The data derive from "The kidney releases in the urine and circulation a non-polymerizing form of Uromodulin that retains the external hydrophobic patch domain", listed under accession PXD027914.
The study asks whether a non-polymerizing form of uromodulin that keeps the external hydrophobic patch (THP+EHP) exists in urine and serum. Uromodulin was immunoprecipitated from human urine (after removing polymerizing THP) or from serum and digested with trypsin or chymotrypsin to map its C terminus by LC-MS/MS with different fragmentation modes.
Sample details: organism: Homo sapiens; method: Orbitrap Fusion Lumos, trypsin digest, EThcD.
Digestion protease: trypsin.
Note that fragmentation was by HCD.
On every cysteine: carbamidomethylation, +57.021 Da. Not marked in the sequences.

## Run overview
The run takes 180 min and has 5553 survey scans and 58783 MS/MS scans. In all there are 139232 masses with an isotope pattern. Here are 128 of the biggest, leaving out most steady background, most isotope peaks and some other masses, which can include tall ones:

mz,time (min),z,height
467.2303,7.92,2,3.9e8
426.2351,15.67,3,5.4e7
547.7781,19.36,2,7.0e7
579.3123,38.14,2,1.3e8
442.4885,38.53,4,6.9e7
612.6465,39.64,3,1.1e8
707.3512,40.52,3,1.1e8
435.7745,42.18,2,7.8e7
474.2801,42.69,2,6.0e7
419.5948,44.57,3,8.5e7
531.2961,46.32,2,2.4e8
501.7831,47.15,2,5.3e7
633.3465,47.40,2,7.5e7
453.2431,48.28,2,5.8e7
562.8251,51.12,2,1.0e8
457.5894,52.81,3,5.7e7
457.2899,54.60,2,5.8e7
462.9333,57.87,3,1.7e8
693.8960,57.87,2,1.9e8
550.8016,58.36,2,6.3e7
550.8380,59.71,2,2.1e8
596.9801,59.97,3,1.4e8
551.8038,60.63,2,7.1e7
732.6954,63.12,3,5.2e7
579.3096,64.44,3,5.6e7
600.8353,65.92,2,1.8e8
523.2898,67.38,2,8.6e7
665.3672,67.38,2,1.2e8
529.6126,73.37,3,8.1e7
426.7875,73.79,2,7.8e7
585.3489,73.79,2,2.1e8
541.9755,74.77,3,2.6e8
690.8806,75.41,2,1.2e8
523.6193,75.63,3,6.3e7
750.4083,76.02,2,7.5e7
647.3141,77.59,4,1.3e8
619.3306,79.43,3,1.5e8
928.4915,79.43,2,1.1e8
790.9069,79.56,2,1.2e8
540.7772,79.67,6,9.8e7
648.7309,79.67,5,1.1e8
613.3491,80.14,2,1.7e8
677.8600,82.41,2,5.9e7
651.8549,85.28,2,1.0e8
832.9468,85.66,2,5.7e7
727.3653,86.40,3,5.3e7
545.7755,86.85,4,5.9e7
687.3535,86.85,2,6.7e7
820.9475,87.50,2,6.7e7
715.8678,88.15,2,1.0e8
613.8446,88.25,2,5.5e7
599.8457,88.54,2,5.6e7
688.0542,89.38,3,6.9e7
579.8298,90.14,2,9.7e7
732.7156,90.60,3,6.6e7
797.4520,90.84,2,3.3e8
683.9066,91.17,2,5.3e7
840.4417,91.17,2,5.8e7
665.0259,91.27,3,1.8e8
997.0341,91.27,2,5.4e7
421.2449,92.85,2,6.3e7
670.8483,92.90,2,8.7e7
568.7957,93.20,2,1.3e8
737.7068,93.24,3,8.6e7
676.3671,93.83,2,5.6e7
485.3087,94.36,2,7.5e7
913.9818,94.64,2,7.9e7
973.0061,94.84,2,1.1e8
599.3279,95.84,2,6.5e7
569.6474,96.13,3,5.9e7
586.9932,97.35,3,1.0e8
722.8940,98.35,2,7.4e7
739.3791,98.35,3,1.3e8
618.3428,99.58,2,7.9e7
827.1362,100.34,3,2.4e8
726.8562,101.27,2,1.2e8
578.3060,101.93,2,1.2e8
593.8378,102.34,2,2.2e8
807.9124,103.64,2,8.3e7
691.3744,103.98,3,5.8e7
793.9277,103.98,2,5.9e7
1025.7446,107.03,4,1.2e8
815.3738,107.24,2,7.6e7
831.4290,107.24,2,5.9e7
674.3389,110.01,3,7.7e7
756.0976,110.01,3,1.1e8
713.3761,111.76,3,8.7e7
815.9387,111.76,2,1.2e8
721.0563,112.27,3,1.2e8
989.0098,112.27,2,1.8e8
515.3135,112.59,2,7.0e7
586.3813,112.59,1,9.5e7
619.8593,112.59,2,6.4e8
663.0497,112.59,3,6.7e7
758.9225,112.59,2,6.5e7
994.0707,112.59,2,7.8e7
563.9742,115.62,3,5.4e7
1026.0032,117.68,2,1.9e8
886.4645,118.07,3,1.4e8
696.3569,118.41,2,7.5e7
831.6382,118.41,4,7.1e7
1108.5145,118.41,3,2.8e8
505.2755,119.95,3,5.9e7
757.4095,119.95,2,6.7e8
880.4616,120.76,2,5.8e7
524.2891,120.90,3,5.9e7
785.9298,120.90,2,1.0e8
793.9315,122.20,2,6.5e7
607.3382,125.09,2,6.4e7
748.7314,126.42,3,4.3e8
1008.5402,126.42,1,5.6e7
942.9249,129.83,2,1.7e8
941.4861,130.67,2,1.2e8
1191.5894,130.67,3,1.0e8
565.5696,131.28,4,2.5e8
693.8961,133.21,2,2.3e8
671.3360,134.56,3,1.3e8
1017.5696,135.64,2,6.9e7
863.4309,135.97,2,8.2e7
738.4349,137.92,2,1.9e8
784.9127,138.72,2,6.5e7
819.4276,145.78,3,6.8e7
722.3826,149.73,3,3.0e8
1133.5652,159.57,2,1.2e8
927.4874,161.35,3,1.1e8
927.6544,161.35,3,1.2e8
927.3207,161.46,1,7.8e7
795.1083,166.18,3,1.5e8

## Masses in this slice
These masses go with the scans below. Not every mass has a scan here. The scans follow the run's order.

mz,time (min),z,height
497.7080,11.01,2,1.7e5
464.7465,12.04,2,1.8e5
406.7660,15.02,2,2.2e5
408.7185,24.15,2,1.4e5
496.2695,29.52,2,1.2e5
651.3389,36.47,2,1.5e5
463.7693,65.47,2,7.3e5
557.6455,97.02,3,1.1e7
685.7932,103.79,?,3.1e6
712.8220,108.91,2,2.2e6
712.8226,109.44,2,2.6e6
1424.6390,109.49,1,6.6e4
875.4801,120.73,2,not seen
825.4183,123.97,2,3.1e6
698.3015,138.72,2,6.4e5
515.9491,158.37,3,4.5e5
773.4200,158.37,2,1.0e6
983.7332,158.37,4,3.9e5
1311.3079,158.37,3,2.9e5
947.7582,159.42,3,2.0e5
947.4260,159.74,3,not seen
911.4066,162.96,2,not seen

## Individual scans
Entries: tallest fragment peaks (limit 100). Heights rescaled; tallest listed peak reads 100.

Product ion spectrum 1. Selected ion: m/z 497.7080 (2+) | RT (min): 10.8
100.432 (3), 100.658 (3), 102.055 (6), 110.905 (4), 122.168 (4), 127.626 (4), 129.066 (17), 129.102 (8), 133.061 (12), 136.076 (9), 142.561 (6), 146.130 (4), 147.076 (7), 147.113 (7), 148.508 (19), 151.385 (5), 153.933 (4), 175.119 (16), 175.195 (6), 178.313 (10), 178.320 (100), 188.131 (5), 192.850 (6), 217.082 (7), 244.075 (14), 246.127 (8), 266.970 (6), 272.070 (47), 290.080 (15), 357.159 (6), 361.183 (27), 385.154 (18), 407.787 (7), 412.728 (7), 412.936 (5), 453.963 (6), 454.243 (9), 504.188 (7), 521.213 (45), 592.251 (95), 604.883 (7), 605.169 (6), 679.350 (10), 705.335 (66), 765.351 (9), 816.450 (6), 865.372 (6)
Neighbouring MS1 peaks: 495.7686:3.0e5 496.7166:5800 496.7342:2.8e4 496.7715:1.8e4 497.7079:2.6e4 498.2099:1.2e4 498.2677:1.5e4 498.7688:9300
Top candidate: ECLACGER (prob. 0.99)
Annotated peaks: a1 = 102.055, y1 = 175.119, b2-H2O = 272.070, b2 = 290.080, y3 = 361.183, b3-H2O = 385.154, y4-NH3 = 504.188, y4 = 521.213, y5 = 592.251, y6 = 705.335, y7 = 865.372

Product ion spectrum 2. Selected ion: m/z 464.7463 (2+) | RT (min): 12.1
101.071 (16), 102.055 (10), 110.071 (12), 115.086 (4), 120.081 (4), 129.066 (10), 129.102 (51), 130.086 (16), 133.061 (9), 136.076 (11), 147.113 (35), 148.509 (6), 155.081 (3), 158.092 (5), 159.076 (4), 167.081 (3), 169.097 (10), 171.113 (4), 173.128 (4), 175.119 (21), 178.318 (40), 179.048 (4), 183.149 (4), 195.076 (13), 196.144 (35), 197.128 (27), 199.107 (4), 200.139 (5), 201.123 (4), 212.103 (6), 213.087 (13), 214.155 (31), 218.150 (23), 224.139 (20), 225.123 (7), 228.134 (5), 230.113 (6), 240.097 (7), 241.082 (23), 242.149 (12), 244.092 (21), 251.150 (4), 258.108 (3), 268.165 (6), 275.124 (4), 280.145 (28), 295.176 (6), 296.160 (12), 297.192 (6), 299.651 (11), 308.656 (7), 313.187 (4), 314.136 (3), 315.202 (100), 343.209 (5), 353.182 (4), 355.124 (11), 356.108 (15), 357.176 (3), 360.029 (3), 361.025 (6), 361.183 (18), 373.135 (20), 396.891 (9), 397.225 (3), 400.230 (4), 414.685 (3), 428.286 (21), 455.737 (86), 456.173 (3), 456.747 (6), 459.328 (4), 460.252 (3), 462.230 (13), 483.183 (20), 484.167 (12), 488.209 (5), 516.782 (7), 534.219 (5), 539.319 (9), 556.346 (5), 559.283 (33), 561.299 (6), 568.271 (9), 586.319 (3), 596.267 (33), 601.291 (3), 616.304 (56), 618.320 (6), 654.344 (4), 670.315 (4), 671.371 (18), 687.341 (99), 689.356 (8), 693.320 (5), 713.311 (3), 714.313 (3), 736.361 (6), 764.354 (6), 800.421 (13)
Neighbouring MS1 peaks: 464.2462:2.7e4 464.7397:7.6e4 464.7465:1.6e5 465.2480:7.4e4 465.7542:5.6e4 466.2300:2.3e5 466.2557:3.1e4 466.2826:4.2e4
Top candidate: QLAGPTGER (prob. 0.99)
Annotated peaks: a1 = 101.071, imm. E = 102.055, y1-NH3 = 158.092, y1 = 175.119, a2 = 214.155, b2-H2O = 224.139, b2-NH3 = 225.123, b2 = 242.149, y5++ = 280.145, b3-H2O = 295.176, b3-NH3 = 296.160, y6-H2O++ = 299.651, y6++ = 308.656, b3 = 313.187, b4-NH3 = 353.182, y3 = 361.183, p-H2O++ = 455.737, y4 = 462.230, y5 = 559.283, y6 = 616.304, y7-NH3 = 670.315, y7 = 687.341, b8-H2O = 736.361, y8 = 800.421

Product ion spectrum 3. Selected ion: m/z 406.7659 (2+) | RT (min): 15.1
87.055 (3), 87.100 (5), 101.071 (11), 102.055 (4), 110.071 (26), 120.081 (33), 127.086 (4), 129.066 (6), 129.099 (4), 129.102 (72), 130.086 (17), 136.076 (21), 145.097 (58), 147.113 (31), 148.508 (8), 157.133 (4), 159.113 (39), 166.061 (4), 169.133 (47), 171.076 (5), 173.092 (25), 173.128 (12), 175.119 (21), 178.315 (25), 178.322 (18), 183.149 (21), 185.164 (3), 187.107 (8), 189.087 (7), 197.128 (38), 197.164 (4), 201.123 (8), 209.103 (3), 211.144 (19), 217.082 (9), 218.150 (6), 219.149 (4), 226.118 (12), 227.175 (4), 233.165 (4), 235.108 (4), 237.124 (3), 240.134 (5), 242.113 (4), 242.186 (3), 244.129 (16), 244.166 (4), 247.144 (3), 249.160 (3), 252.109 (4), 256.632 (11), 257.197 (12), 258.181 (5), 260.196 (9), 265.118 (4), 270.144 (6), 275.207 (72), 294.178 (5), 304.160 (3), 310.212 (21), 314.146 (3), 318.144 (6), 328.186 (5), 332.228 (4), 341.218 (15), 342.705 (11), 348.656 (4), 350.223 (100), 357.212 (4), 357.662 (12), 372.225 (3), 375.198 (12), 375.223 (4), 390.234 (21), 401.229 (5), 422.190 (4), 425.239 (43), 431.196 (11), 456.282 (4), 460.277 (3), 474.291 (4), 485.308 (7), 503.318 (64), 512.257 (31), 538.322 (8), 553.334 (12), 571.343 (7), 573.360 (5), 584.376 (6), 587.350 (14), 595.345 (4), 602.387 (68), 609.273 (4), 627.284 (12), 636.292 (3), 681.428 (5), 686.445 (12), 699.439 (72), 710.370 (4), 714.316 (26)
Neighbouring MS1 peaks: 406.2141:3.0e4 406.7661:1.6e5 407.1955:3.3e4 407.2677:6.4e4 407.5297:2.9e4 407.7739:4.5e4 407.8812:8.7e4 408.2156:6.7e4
Top candidate: LPVIDKK (prob. 0.75); or LPVLDKK (prob. 0.25)
Annotated peaks, taking the likeliest candidate: y1-H2O = 129.102, y1-NH3 = 130.086, y1 = 147.113, a2 = 183.149, b2 = 211.144, y2-H2O = 257.197, y2-NH3 = 258.181, y2 = 275.207, b3 = 310.212, int VID = 328.186, y6-H2O++ = 341.218, y6++ = 350.223, int IDK = 357.212, y3-H2O = 372.225, y3 = 390.234, int PVID = 425.239, int VIDK = 456.282, y4-H2O = 485.308, y4 = 503.318, b5 = 538.322, int PVIDK = 553.334, y5-H2O = 584.376, y5 = 602.387, y6-H2O = 681.428, y6 = 699.439

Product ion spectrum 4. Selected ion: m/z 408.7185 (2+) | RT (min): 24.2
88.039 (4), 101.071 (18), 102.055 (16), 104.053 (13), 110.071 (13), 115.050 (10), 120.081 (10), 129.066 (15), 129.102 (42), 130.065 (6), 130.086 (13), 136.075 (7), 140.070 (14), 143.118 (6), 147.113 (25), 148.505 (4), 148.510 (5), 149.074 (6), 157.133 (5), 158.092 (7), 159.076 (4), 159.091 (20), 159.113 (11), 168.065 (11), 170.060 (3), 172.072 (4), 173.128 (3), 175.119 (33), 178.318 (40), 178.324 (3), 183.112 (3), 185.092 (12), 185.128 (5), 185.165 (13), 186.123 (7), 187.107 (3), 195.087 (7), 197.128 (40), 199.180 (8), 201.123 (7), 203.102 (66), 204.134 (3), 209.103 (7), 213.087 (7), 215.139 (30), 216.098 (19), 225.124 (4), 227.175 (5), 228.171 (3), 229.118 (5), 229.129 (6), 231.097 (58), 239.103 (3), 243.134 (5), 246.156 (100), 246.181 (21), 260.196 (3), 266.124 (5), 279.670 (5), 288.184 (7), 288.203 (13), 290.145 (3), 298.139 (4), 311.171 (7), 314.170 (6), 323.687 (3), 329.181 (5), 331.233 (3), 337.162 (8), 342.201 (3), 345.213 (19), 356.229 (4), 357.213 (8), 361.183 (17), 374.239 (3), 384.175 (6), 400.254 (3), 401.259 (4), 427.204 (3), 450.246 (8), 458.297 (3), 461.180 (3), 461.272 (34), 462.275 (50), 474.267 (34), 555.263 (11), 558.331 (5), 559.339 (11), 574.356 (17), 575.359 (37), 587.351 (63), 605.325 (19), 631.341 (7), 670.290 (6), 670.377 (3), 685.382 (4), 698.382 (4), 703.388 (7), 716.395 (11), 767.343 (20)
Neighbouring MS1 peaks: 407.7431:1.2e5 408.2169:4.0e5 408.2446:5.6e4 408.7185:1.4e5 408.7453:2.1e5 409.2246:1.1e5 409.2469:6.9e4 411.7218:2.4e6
Top candidate: unknown

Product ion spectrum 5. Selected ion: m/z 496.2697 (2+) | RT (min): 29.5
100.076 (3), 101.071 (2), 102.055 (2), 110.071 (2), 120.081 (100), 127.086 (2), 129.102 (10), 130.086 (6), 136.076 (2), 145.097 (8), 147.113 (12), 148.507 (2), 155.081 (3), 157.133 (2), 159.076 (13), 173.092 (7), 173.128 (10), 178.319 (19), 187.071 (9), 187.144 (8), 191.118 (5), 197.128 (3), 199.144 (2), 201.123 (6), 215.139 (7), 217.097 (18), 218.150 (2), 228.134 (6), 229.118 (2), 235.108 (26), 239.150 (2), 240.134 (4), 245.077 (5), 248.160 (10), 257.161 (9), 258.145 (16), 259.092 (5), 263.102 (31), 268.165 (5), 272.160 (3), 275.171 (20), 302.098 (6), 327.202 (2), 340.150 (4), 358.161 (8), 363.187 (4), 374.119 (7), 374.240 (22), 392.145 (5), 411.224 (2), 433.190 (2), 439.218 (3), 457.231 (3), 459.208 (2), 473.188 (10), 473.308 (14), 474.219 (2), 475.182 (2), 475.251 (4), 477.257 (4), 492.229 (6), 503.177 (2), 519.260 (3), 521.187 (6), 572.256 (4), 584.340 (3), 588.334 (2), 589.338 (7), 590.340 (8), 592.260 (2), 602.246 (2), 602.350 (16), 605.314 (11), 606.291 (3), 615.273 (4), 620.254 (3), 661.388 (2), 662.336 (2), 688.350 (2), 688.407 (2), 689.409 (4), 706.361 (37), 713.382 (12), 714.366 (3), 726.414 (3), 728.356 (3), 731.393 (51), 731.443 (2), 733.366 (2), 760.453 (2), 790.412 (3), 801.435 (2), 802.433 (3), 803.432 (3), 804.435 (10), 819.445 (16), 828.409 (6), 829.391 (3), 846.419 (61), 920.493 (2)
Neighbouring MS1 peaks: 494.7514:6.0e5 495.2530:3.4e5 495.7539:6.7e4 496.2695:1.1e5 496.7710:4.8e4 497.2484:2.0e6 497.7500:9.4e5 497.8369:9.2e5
Top candidate: ATITLEDTK (prob. 0.99)
Annotated peaks: imm. E = 102.055, y1-H2O = 129.102, y1-NH3 = 130.086, a2 = 145.097, y1 = 147.113, b2-H2O = 155.081, b2 = 173.092, y2 = 248.160, b3-H2O = 268.165, y3 = 363.187, y4-H2O = 474.219, y4 = 492.229, y5 = 605.314, y6-H2O = 688.350, y6 = 706.361, y7-H2O = 801.435, y7 = 819.445, y8 = 920.493
Likely also present: FDEEVVQK [z=2] - b2 = 263.102, y2 = 275.171, y3 = 374.240, b3 = 392.145, y4 = 473.308, b4 = 521.187, y5 = 602.350, b5 = 620.254, y6 = 731.393, y7 = 846.419

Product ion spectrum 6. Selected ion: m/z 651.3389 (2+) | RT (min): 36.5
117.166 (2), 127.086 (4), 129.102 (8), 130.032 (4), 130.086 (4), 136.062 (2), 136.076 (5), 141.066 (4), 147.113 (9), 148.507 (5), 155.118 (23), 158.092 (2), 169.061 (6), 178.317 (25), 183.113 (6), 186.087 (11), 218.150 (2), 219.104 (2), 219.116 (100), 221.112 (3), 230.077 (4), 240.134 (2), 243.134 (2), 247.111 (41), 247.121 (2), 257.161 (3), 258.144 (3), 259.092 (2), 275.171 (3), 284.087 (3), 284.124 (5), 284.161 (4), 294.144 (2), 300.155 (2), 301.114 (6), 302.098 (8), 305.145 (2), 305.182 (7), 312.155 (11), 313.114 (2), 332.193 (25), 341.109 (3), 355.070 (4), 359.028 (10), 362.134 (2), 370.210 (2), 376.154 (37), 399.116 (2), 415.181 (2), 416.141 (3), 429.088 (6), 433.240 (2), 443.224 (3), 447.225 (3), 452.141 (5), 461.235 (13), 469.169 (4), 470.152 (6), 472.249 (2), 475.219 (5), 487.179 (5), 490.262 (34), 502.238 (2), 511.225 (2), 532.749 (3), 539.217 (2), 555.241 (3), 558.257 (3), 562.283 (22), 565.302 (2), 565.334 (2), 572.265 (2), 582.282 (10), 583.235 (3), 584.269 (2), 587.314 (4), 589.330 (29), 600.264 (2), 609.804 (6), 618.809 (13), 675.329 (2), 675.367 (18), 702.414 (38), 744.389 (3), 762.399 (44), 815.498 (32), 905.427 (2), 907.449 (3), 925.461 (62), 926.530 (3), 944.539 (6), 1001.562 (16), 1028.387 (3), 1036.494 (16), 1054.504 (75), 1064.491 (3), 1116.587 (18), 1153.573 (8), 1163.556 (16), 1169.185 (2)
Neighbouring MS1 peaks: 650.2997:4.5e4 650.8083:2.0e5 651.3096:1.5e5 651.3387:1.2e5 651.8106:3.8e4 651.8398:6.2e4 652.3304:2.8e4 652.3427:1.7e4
Top candidate: ANDGEILVGQSAK (prob. 0.99)
Annotated peaks: y1-H2O = 129.102, y1-NH3 = 130.086, y1 = 147.113, a2 = 158.092, b2-NH3 = 169.061, b2 = 186.087, y2 = 218.150, b3-NH3 = 284.087, int GEI = 300.155, b3 = 301.114, int DGE = 302.098, y3 = 305.182, b4-NH3 = 341.109, int DGEI = 415.181, int NDGE = 416.141, y4 = 433.240, b5-H2O = 469.169, b5-NH3 = 470.152, y5-H2O = 472.249, b5 = 487.179, y5 = 490.262, a6 = 572.265, b6-NH3 = 583.235, y6 = 589.330, b6 = 600.264, y7 = 702.414, y8 = 815.498, y9-H2O = 926.530, y9 = 944.539, y10 = 1001.562, y11 = 1116.587

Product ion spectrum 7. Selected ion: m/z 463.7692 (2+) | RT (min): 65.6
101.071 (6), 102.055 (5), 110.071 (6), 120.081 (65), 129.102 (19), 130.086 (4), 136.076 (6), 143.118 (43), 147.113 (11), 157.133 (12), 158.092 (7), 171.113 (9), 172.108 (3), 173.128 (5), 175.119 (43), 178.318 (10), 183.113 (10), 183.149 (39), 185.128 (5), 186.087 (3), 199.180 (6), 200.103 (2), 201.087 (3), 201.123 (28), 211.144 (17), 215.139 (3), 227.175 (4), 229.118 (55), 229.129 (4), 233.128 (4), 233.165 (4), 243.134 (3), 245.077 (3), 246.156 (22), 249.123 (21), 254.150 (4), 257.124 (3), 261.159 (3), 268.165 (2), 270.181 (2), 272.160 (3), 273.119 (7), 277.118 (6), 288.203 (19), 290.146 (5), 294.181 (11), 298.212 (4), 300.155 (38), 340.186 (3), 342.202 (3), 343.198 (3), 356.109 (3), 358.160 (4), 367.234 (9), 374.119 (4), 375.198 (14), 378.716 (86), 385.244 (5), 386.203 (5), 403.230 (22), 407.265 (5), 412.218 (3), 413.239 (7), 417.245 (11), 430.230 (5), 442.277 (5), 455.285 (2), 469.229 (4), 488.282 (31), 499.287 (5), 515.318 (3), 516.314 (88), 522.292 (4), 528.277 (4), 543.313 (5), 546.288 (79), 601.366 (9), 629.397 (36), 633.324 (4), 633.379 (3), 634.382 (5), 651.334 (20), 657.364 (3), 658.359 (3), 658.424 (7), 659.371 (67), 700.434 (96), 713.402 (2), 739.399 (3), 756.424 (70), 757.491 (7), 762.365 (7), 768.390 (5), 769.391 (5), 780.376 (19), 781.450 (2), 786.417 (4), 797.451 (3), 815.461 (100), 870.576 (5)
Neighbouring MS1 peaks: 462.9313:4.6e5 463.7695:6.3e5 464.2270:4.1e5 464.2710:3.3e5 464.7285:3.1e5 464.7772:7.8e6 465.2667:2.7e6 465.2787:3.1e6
Top candidate: GLPLEELR (prob. 0.95)
Annotated peaks: imm. E = 102.055, a2 = 143.118, y1-NH3 = 158.092, b2 = 171.113, y1 = 175.119, b3 = 268.165, y2 = 288.203, int PLE = 340.186, y6++ = 378.716, y3 = 417.245, int PLEE = 469.229, y4-H2O = 528.277, y4 = 546.288, y5 = 659.371, y6-NH3 = 739.399, y6 = 756.424
Likely also present: KVDSLNQLLEAR [z=3] - y2 = 246.156, b3 = 343.198, y3 = 375.198, b4 = 430.230, y4 = 488.282, b5 = 543.313, y5 = 601.366

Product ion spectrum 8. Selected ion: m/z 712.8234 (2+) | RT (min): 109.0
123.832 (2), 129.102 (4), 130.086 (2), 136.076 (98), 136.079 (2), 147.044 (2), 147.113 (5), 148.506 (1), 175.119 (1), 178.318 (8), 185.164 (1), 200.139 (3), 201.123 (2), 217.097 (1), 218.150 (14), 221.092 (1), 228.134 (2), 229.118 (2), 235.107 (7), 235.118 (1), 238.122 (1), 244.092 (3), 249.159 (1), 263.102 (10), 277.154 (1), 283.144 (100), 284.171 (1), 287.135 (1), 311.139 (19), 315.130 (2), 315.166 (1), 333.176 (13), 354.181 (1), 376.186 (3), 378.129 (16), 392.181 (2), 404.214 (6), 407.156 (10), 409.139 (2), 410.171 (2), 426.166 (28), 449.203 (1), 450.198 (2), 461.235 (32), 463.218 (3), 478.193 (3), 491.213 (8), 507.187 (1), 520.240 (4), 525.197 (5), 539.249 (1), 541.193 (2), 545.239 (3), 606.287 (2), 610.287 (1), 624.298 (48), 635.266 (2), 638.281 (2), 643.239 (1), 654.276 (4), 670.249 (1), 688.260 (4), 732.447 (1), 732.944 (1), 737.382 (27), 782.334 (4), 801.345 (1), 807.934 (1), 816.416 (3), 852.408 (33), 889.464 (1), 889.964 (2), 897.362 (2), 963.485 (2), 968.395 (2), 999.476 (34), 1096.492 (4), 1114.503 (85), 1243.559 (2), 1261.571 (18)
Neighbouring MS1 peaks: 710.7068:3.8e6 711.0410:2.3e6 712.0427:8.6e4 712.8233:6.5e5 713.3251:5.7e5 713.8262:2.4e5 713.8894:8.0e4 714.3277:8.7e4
Top candidate: YFDFDIYGADAK (prob. 0.99)
Annotated peaks: y1-H2O = 129.102, y1-NH3 = 130.086, imm. Y = 136.076, y1 = 147.113, y2-H2O = 200.139, y2-NH3 = 201.123, y2 = 218.150, int YG = 221.092, int DI = 229.118, int FD-CO = 235.107, int GAD = 244.092, int IY-CO = 249.159, int FD = 263.102, int IY = 277.154, a2 = 283.144, b2 = 311.139, int GADA = 315.130, y3-H2O = 315.166, y3 = 333.176, int FDI = 376.186, int DFD = 378.129, int DIY = 392.181, y4 = 404.214, int YGAD = 407.156, int FDF = 410.171, b3 = 426.166, int DIYG = 449.203, y5 = 461.235, int DFDI = 491.213, int FDFD = 525.197, int FDIY = 539.249, y6-H2O = 606.287, y6 = 624.298, b5-H2O = 670.249, b5 = 688.260, y7 = 737.382, b6 = 801.345, y8 = 852.408, y9 = 999.476, y10-H2O = 1096.492, y10 = 1114.503, y11-H2O = 1243.559, y11 = 1261.571

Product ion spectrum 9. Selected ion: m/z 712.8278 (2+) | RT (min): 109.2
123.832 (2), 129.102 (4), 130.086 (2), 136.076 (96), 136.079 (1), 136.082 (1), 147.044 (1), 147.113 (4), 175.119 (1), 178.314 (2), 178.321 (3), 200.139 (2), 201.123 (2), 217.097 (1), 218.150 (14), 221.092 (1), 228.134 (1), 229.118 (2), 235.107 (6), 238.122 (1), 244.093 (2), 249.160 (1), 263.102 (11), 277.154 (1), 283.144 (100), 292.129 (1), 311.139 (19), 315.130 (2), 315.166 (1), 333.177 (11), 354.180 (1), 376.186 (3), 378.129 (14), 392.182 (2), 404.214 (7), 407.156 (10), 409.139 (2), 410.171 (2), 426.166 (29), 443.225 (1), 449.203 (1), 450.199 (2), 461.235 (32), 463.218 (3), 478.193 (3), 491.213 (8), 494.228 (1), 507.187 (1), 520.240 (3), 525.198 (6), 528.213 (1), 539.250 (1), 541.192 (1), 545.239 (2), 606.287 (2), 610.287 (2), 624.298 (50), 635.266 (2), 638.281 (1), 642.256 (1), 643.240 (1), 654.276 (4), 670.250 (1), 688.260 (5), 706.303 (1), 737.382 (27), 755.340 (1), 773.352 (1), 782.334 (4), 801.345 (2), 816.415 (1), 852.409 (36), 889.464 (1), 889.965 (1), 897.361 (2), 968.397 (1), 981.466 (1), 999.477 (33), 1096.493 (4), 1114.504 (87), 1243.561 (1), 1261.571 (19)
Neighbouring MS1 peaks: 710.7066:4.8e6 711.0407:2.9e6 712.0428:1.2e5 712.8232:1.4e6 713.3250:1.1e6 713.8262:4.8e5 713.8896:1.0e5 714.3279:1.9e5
Same precursor as scan 8 and at about the same time. Shared peaks include that scan's y4, y5, y6, y7, y8, y9, y10 and y11.
Top candidate: YFDFDIYGADAK (prob. 0.90)
Annotated peaks: y1-H2O = 129.102, y1-NH3 = 130.086, imm. Y = 136.076, y1 = 147.113, y2-H2O = 200.139, y2-NH3 = 201.123, y2 = 218.150, int YG = 221.092, int DI = 229.118, int FD-CO = 235.107, int GAD = 244.093, int IY-CO = 249.160, int FD = 263.102, int IY = 277.154, a2 = 283.144, int YGA = 292.129, b2 = 311.139, int GADA = 315.130, y3-H2O = 315.166, y3 = 333.177, int FDI = 376.186, int DFD = 378.129, int DIY = 392.182, y4 = 404.214, int YGAD = 407.156, int FDF = 410.171, b3 = 426.166, y5-H2O = 443.225, int DIYG = 449.203, y5 = 461.235, int DFDI = 491.213, int FDFD = 525.198, int FDIY = 539.250, y6-H2O = 606.287, y6 = 624.298, b5-H2O = 670.250, b5 = 688.260, y7 = 737.382, a6 = 773.352, b6 = 801.345, y8 = 852.409, y9-H2O = 981.466, y9 = 999.477, y10-H2O = 1096.493, y10 = 1114.504, y11-H2O = 1243.561, y11 = 1261.571

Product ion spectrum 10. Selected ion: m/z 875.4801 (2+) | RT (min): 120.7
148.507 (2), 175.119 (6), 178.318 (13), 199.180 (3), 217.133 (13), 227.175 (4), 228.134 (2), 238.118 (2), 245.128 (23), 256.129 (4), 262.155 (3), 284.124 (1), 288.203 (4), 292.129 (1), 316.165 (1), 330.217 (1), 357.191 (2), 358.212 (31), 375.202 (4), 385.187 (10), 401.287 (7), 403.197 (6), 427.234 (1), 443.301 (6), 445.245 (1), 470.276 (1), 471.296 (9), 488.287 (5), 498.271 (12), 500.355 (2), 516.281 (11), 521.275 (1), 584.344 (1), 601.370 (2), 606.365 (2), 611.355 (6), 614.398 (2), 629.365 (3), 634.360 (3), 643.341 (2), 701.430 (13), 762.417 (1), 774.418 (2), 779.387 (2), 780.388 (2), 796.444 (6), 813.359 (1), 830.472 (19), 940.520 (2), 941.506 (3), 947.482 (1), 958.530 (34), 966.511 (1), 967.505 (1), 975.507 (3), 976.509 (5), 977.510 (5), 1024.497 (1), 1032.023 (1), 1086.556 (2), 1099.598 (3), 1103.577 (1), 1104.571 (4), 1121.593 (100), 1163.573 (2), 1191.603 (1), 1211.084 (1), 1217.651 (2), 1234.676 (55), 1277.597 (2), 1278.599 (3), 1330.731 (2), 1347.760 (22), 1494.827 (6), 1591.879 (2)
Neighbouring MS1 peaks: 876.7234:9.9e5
Top candidate: SAPFLIYQESNVIIR (prob. 0.99)
Annotated peaks: y1 = 175.119, int LI-CO = 199.180, int PF-CO = 217.133, int LI = 227.175, a3 = 228.134, b3-H2O = 238.118, int PF = 245.128, b3 = 256.129, y2 = 288.203, int YQ = 292.129, int APF = 316.165, int PFL = 358.212, a4 = 375.202, b4-H2O = 385.187, y3 = 401.287, b4 = 403.197, int PFLI = 471.296, a5 = 488.287, b5-H2O = 498.271, y4 = 500.355, b5 = 516.281, a6 = 601.370, b6-H2O = 611.355, y5 = 614.398, b6 = 629.365, int PFLIY = 634.360, y6 = 701.430, int PFLIYQ = 762.417, b7-H2O = 774.418, y13++ = 796.444, y7 = 830.472, y8-H2O = 940.520, y8-NH3 = 941.506, y8 = 958.530, y9-H2O = 1103.577, y9-NH3 = 1104.571, y9 = 1121.593, y10-NH3 = 1217.651, y10 = 1234.676, y11-NH3 = 1330.731, y11 = 1347.760, y12 = 1494.827, y13 = 1591.879

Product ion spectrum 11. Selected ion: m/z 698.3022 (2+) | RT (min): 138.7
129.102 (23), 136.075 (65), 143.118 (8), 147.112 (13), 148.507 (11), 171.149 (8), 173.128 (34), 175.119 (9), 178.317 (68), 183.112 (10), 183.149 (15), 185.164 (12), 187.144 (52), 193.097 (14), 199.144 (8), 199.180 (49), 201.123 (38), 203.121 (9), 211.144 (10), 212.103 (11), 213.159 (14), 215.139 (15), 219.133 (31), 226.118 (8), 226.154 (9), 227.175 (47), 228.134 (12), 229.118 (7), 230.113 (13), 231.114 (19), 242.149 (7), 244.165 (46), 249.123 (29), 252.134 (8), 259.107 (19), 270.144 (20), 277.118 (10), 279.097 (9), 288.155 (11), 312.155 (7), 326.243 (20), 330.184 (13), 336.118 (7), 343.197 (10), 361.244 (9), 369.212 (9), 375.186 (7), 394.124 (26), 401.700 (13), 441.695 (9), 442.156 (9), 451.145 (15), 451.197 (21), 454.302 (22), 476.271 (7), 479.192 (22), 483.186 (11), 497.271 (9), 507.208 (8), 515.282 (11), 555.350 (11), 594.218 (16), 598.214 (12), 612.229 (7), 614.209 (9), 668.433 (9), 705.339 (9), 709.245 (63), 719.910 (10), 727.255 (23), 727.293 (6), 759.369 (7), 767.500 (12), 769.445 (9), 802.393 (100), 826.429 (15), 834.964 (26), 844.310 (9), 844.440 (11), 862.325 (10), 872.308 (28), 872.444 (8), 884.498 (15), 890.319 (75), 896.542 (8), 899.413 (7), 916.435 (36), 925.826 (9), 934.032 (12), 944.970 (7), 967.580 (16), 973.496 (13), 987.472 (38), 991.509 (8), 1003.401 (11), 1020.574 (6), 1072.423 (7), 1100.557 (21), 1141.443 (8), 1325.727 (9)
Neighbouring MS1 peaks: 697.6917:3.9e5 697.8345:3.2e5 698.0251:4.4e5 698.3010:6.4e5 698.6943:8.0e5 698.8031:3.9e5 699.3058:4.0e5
Top candidate: EFGYDDYLSSLS (prob. 0.99)
Annotated peaks: imm. Y = 136.075, y2-H2O = 201.123, y2 = 219.133, a2 = 249.123, b2-H2O = 259.107, b2 = 277.118, y3-H2O = 288.155, int GYD = 336.118, y4-H2O = 375.186, int YDD = 394.124, int GYDD = 451.145, b4-H2O = 479.192, int FGYD = 483.186, int DDYL = 507.208, b5-H2O = 594.218, b5 = 612.229, b6-H2O = 709.245, b6 = 727.255, a7 = 862.325, b7-H2O = 872.308, b7 = 890.319, b8 = 1003.401, b9-H2O = 1072.423
Likely also present: TLQTAIDTFLANPNDDTLK [z=3] - y1 = 147.112, b2 = 215.139, b3 = 343.197, y3 = 361.244, y4 = 476.271, b5 = 515.282, y6 = 705.339, y7 = 802.393, b8 = 844.440, y8 = 916.435, y9 = 987.472, b9 = 991.509, y10 = 1100.557

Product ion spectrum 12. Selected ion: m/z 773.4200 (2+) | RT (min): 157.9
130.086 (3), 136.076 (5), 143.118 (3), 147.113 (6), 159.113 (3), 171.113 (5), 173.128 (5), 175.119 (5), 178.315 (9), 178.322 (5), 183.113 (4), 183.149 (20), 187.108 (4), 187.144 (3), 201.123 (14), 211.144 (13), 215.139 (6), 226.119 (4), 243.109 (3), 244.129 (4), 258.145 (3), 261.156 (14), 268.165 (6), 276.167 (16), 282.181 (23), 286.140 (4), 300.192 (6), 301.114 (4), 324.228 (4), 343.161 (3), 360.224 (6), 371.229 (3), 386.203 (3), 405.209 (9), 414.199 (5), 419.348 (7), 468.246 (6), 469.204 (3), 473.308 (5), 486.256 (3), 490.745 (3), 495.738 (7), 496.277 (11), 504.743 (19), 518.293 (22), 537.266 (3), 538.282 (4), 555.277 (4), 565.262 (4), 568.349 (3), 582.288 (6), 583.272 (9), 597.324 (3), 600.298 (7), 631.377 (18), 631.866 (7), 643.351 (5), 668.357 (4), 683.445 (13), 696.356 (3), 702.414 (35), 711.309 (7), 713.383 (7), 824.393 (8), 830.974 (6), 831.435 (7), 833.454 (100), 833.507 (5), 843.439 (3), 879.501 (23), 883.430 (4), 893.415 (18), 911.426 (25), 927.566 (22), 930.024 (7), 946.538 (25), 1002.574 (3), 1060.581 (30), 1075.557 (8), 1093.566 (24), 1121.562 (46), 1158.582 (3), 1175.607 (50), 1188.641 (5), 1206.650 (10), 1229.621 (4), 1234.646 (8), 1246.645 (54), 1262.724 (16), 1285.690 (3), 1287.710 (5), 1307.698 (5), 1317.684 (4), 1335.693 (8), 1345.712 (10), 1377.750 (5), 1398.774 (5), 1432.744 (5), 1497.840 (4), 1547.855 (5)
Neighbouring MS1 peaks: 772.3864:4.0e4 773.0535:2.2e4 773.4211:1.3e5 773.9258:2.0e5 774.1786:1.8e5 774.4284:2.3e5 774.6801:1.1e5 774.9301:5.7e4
Top candidate: LSVADNIMAILETR (prob. 0.99)
Annotated peaks: int VA-CO = 143.118, int SV-CO = 159.113, int VA = 171.113, a2 = 173.128, y1 = 175.119, b2-H2O = 183.113, int SV = 187.108, b2 = 201.123, int SVA = 258.145, y2 = 276.167, b3-H2O = 282.181, int VAD = 286.140, b3 = 300.192, int ADN = 301.114, int DNI = 343.161, b4 = 371.229, y3 = 405.209, int ADNI = 414.199, b5-H2O = 468.246, b5 = 486.256, y4 = 518.293, b6-H2O = 582.288, b6-NH3 = 583.272, b6 = 600.298, y5 = 631.377, b7-NH3 = 696.356, y6 = 702.414, b7 = 713.383, y7 = 833.454, y8 = 946.538, y9 = 1060.581, y10-NH3 = 1158.582, y10 = 1175.607, y11-NH3 = 1229.621, y11 = 1246.645, y12 = 1345.712, y13 = 1432.744
Likely also present: YFRDEISPIITPIGLDPTHPFPLLVNK [z=4] - y1 = 147.113, y2 = 261.156, y3 = 360.224, y4 = 473.308, y6 = 683.445, b5 = 711.309, b6 = 824.393, b7 = 911.426, y8 = 927.566, b9 = 1121.562, b10 = 1234.646, y11 = 1262.724, b11 = 1335.693, y12 = 1377.750, y14 = 1547.855

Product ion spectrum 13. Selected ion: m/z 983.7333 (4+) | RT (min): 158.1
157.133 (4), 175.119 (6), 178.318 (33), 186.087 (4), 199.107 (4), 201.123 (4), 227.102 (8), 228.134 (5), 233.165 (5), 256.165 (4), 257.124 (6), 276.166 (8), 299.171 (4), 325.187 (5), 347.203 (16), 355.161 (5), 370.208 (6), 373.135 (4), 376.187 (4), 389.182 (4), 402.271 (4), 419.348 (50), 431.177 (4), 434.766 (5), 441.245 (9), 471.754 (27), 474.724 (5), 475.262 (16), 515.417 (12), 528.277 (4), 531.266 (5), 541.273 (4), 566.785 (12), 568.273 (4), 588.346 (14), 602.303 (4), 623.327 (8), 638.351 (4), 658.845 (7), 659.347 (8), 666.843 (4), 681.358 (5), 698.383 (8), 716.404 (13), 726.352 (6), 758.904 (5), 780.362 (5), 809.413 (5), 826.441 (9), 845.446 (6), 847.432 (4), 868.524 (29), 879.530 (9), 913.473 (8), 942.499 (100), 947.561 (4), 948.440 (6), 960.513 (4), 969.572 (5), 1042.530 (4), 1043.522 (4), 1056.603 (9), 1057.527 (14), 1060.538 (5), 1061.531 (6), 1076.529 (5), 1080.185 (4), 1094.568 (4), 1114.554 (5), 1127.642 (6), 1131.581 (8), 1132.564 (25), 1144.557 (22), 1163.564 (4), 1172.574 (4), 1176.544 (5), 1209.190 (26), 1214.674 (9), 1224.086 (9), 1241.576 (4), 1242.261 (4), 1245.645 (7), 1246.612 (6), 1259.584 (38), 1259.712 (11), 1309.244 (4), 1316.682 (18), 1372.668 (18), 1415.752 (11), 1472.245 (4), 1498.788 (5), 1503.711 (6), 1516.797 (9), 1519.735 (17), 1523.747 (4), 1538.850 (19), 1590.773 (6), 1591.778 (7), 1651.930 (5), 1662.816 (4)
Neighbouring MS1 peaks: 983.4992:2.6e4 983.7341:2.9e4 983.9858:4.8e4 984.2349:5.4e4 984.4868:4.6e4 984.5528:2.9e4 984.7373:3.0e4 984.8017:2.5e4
Top candidate: AALNASGLQSFADEQLGNQQLNAAFLDSDPEQLQATR (prob. 0.99)
Annotated peaks: y1 = 175.119, int NA = 186.087, int PE-CO = 199.107, int PE = 227.102, int LN = 228.134, b3 = 256.165, int QQ = 257.124, y2 = 276.166, int ALN = 299.171, y3 = 347.203, int PEQ = 355.161, b4 = 370.208, int DEQ = 373.135, int FLD = 376.187, int LDSD = 431.177, b5 = 441.245, y8++ = 471.754, y4 = 475.262, b6 = 528.277, b7-NH3 = 568.273, y5 = 588.346, b8-NH3 = 681.358, b8 = 698.383, y6 = 716.404, b9-NH3 = 809.413, b9 = 826.441, y7 = 845.446, b10 = 913.473, y8 = 942.499, b11-H2O = 1042.530, b11-NH3 = 1043.522, y9 = 1057.527, b11 = 1060.538, b12-NH3 = 1114.554, b12 = 1131.581, y10 = 1144.557, y11-H2O = 1241.576, b13 = 1246.612, y11 = 1259.584, y12 = 1372.668, b15 = 1503.711, y13 = 1519.735, y14 = 1590.773, y14 M+1 = 1591.778

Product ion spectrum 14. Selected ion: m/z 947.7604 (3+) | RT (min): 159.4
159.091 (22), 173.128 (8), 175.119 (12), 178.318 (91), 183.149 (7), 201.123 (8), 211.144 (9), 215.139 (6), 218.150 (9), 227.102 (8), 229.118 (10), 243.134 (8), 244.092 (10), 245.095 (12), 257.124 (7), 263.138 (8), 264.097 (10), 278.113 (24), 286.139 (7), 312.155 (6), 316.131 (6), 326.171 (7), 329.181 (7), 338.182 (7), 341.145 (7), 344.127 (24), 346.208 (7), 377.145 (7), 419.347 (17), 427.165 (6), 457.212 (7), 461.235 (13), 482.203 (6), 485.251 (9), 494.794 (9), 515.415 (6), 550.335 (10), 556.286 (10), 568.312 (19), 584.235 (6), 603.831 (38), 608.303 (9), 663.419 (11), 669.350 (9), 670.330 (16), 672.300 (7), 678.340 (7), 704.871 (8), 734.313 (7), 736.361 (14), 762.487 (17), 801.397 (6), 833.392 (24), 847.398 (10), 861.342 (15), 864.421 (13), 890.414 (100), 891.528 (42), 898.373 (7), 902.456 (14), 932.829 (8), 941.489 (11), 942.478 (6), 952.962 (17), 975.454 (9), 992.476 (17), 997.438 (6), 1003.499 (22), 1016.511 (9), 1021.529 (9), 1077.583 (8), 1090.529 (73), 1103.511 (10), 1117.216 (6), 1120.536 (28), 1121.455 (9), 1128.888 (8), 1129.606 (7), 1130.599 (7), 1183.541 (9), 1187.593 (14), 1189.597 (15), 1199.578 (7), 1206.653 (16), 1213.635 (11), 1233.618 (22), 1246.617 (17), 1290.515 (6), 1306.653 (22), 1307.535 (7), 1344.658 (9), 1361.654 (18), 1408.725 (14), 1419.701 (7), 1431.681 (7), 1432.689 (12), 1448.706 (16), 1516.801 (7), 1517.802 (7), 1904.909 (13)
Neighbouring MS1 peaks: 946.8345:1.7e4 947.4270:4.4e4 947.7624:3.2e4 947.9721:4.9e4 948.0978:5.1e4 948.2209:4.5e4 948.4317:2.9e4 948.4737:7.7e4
Top candidate: YNFGYTDPYWTADGVSLGYNAFYR with an M+1 precursor (prob. 0.99)
Annotated peaks: imm. W = 159.091, y1 = 175.119, int ADG = 244.092, b2 = 278.113, y2 = 338.182, b4 = 482.203, y3 = 485.251, y4 = 556.286, y5 = 670.330, int PYWTAD = 734.313, y6 = 833.392, b7 = 861.342, y7 = 890.414, y8 = 1003.499, y9 = 1090.529, b9 = 1121.455, y10 = 1189.597, y11 = 1246.617, b10-NH3 = 1290.515, b10 = 1307.535, y12 = 1361.654, y13 = 1432.689

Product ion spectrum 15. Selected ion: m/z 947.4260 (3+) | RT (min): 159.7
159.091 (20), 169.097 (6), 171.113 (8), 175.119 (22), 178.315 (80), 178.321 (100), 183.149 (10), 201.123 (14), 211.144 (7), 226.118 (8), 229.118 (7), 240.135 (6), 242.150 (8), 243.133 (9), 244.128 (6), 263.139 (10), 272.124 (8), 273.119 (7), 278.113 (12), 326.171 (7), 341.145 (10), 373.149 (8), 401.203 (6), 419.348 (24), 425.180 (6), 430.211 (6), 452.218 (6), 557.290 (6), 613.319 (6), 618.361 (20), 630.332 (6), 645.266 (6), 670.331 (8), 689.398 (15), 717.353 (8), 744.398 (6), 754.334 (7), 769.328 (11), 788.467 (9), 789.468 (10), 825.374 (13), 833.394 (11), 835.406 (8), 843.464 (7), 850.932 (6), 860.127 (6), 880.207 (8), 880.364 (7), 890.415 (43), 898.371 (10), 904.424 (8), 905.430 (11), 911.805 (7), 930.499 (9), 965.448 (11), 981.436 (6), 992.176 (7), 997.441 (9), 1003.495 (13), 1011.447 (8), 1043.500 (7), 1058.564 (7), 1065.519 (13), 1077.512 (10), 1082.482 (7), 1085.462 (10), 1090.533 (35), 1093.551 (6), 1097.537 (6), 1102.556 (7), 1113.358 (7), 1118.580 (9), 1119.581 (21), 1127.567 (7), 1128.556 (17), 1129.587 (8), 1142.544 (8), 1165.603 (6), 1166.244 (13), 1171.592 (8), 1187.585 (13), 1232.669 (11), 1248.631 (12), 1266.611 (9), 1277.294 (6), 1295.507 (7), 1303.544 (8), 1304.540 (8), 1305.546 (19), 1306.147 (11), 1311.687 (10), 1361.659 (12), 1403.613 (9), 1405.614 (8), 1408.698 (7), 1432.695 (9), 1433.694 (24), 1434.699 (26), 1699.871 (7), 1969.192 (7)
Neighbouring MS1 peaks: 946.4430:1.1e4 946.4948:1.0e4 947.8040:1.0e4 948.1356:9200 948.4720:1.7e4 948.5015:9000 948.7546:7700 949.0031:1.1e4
Top candidate: YNFGYTDPYWTADGVSLGYNAFYR (prob. 0.99)
Annotated peaks: imm. W = 159.091, y1 = 175.119, b2 = 278.113, b3 = 425.180, b5 = 645.266, y5 = 670.331, y6 = 833.394, y7 = 890.415, y8 = 1003.495, y9 = 1090.533, y10-H2O = 1171.592, y12 = 1361.659, y13 = 1432.695
Likely also present: VAEALEYGMVGVNTGLISNEVAPFGGIK [z=3] - b2 = 171.113, b6 = 613.319, y6 = 618.361, y7 = 689.398, y8 = 788.467, y11 = 1118.580, b14 = 1434.699

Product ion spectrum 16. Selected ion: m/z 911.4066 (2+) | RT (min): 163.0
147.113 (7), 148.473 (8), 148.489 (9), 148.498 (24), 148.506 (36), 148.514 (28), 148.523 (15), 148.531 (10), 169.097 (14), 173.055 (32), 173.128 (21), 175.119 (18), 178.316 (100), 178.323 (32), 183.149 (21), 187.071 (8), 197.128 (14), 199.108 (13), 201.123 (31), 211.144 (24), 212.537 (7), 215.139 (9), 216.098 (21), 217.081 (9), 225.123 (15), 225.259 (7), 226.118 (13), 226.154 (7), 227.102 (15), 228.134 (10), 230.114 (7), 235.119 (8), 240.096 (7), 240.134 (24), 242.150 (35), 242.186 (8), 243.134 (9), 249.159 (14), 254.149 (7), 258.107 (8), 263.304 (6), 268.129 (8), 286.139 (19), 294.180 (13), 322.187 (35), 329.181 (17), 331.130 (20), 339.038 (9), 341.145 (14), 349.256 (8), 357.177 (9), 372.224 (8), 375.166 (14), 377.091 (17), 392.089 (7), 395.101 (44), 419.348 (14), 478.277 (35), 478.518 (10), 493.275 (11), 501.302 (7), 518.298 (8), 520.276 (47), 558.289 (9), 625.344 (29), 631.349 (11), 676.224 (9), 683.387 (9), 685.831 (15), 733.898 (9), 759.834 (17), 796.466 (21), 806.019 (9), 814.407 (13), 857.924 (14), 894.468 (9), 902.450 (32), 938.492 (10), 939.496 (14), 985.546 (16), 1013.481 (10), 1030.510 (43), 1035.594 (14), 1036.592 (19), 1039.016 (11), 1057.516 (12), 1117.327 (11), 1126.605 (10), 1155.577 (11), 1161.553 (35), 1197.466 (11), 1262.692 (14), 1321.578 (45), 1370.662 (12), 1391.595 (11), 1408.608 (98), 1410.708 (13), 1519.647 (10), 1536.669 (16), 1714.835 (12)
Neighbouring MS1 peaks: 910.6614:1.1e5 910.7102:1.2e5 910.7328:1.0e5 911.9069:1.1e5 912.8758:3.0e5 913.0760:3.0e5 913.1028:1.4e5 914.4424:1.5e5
Top candidate: ELQNCM(ox)QNYFGVFR (prob. 0.90)
Annotated peaks: y1 = 175.119, a2 = 215.139, b2-H2O = 225.123, b2 = 243.134, y2 = 322.187, y4 = 478.277, y5 = 625.344, y7 = 902.450, y8-NH3 = 1013.481, y8 = 1030.510, b9 = 1197.466

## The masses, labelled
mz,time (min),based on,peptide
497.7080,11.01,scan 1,ECLACGER
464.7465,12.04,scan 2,QLAGPTGER
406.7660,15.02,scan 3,LPVIDKK (I or L uncertain)
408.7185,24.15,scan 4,not assigned
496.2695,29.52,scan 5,ATITLEDTK
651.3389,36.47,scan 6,ANDGEILVGQSAK
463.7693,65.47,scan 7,GLPLEELR
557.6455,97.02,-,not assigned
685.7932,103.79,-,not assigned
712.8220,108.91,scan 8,YFDFDIYGADAK
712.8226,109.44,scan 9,YFDFDIYGADAK
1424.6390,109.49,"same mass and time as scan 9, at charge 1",YFDFDIYGADAK
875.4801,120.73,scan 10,SAPFLIYQESNVIIR
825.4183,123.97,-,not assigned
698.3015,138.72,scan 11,EFGYDDYLSSLS
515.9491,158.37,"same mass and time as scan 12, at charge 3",LSVADNIMAILETR
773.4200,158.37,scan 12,LSVADNIMAILETR
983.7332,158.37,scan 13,AALNASGLQSFADEQLGNQQLNAAFLDSDPEQLQATR
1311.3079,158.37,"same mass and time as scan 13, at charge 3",AALNASGLQSFADEQLGNQQLNAAFLDSDPEQLQATR
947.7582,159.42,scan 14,YNFGYTDPYWTADGVSLGYNAFYR with an M+1 precursor
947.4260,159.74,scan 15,YNFGYTDPYWTADGVSLGYNAFYR
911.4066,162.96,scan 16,ELQNCM(ox)QNYFGVFR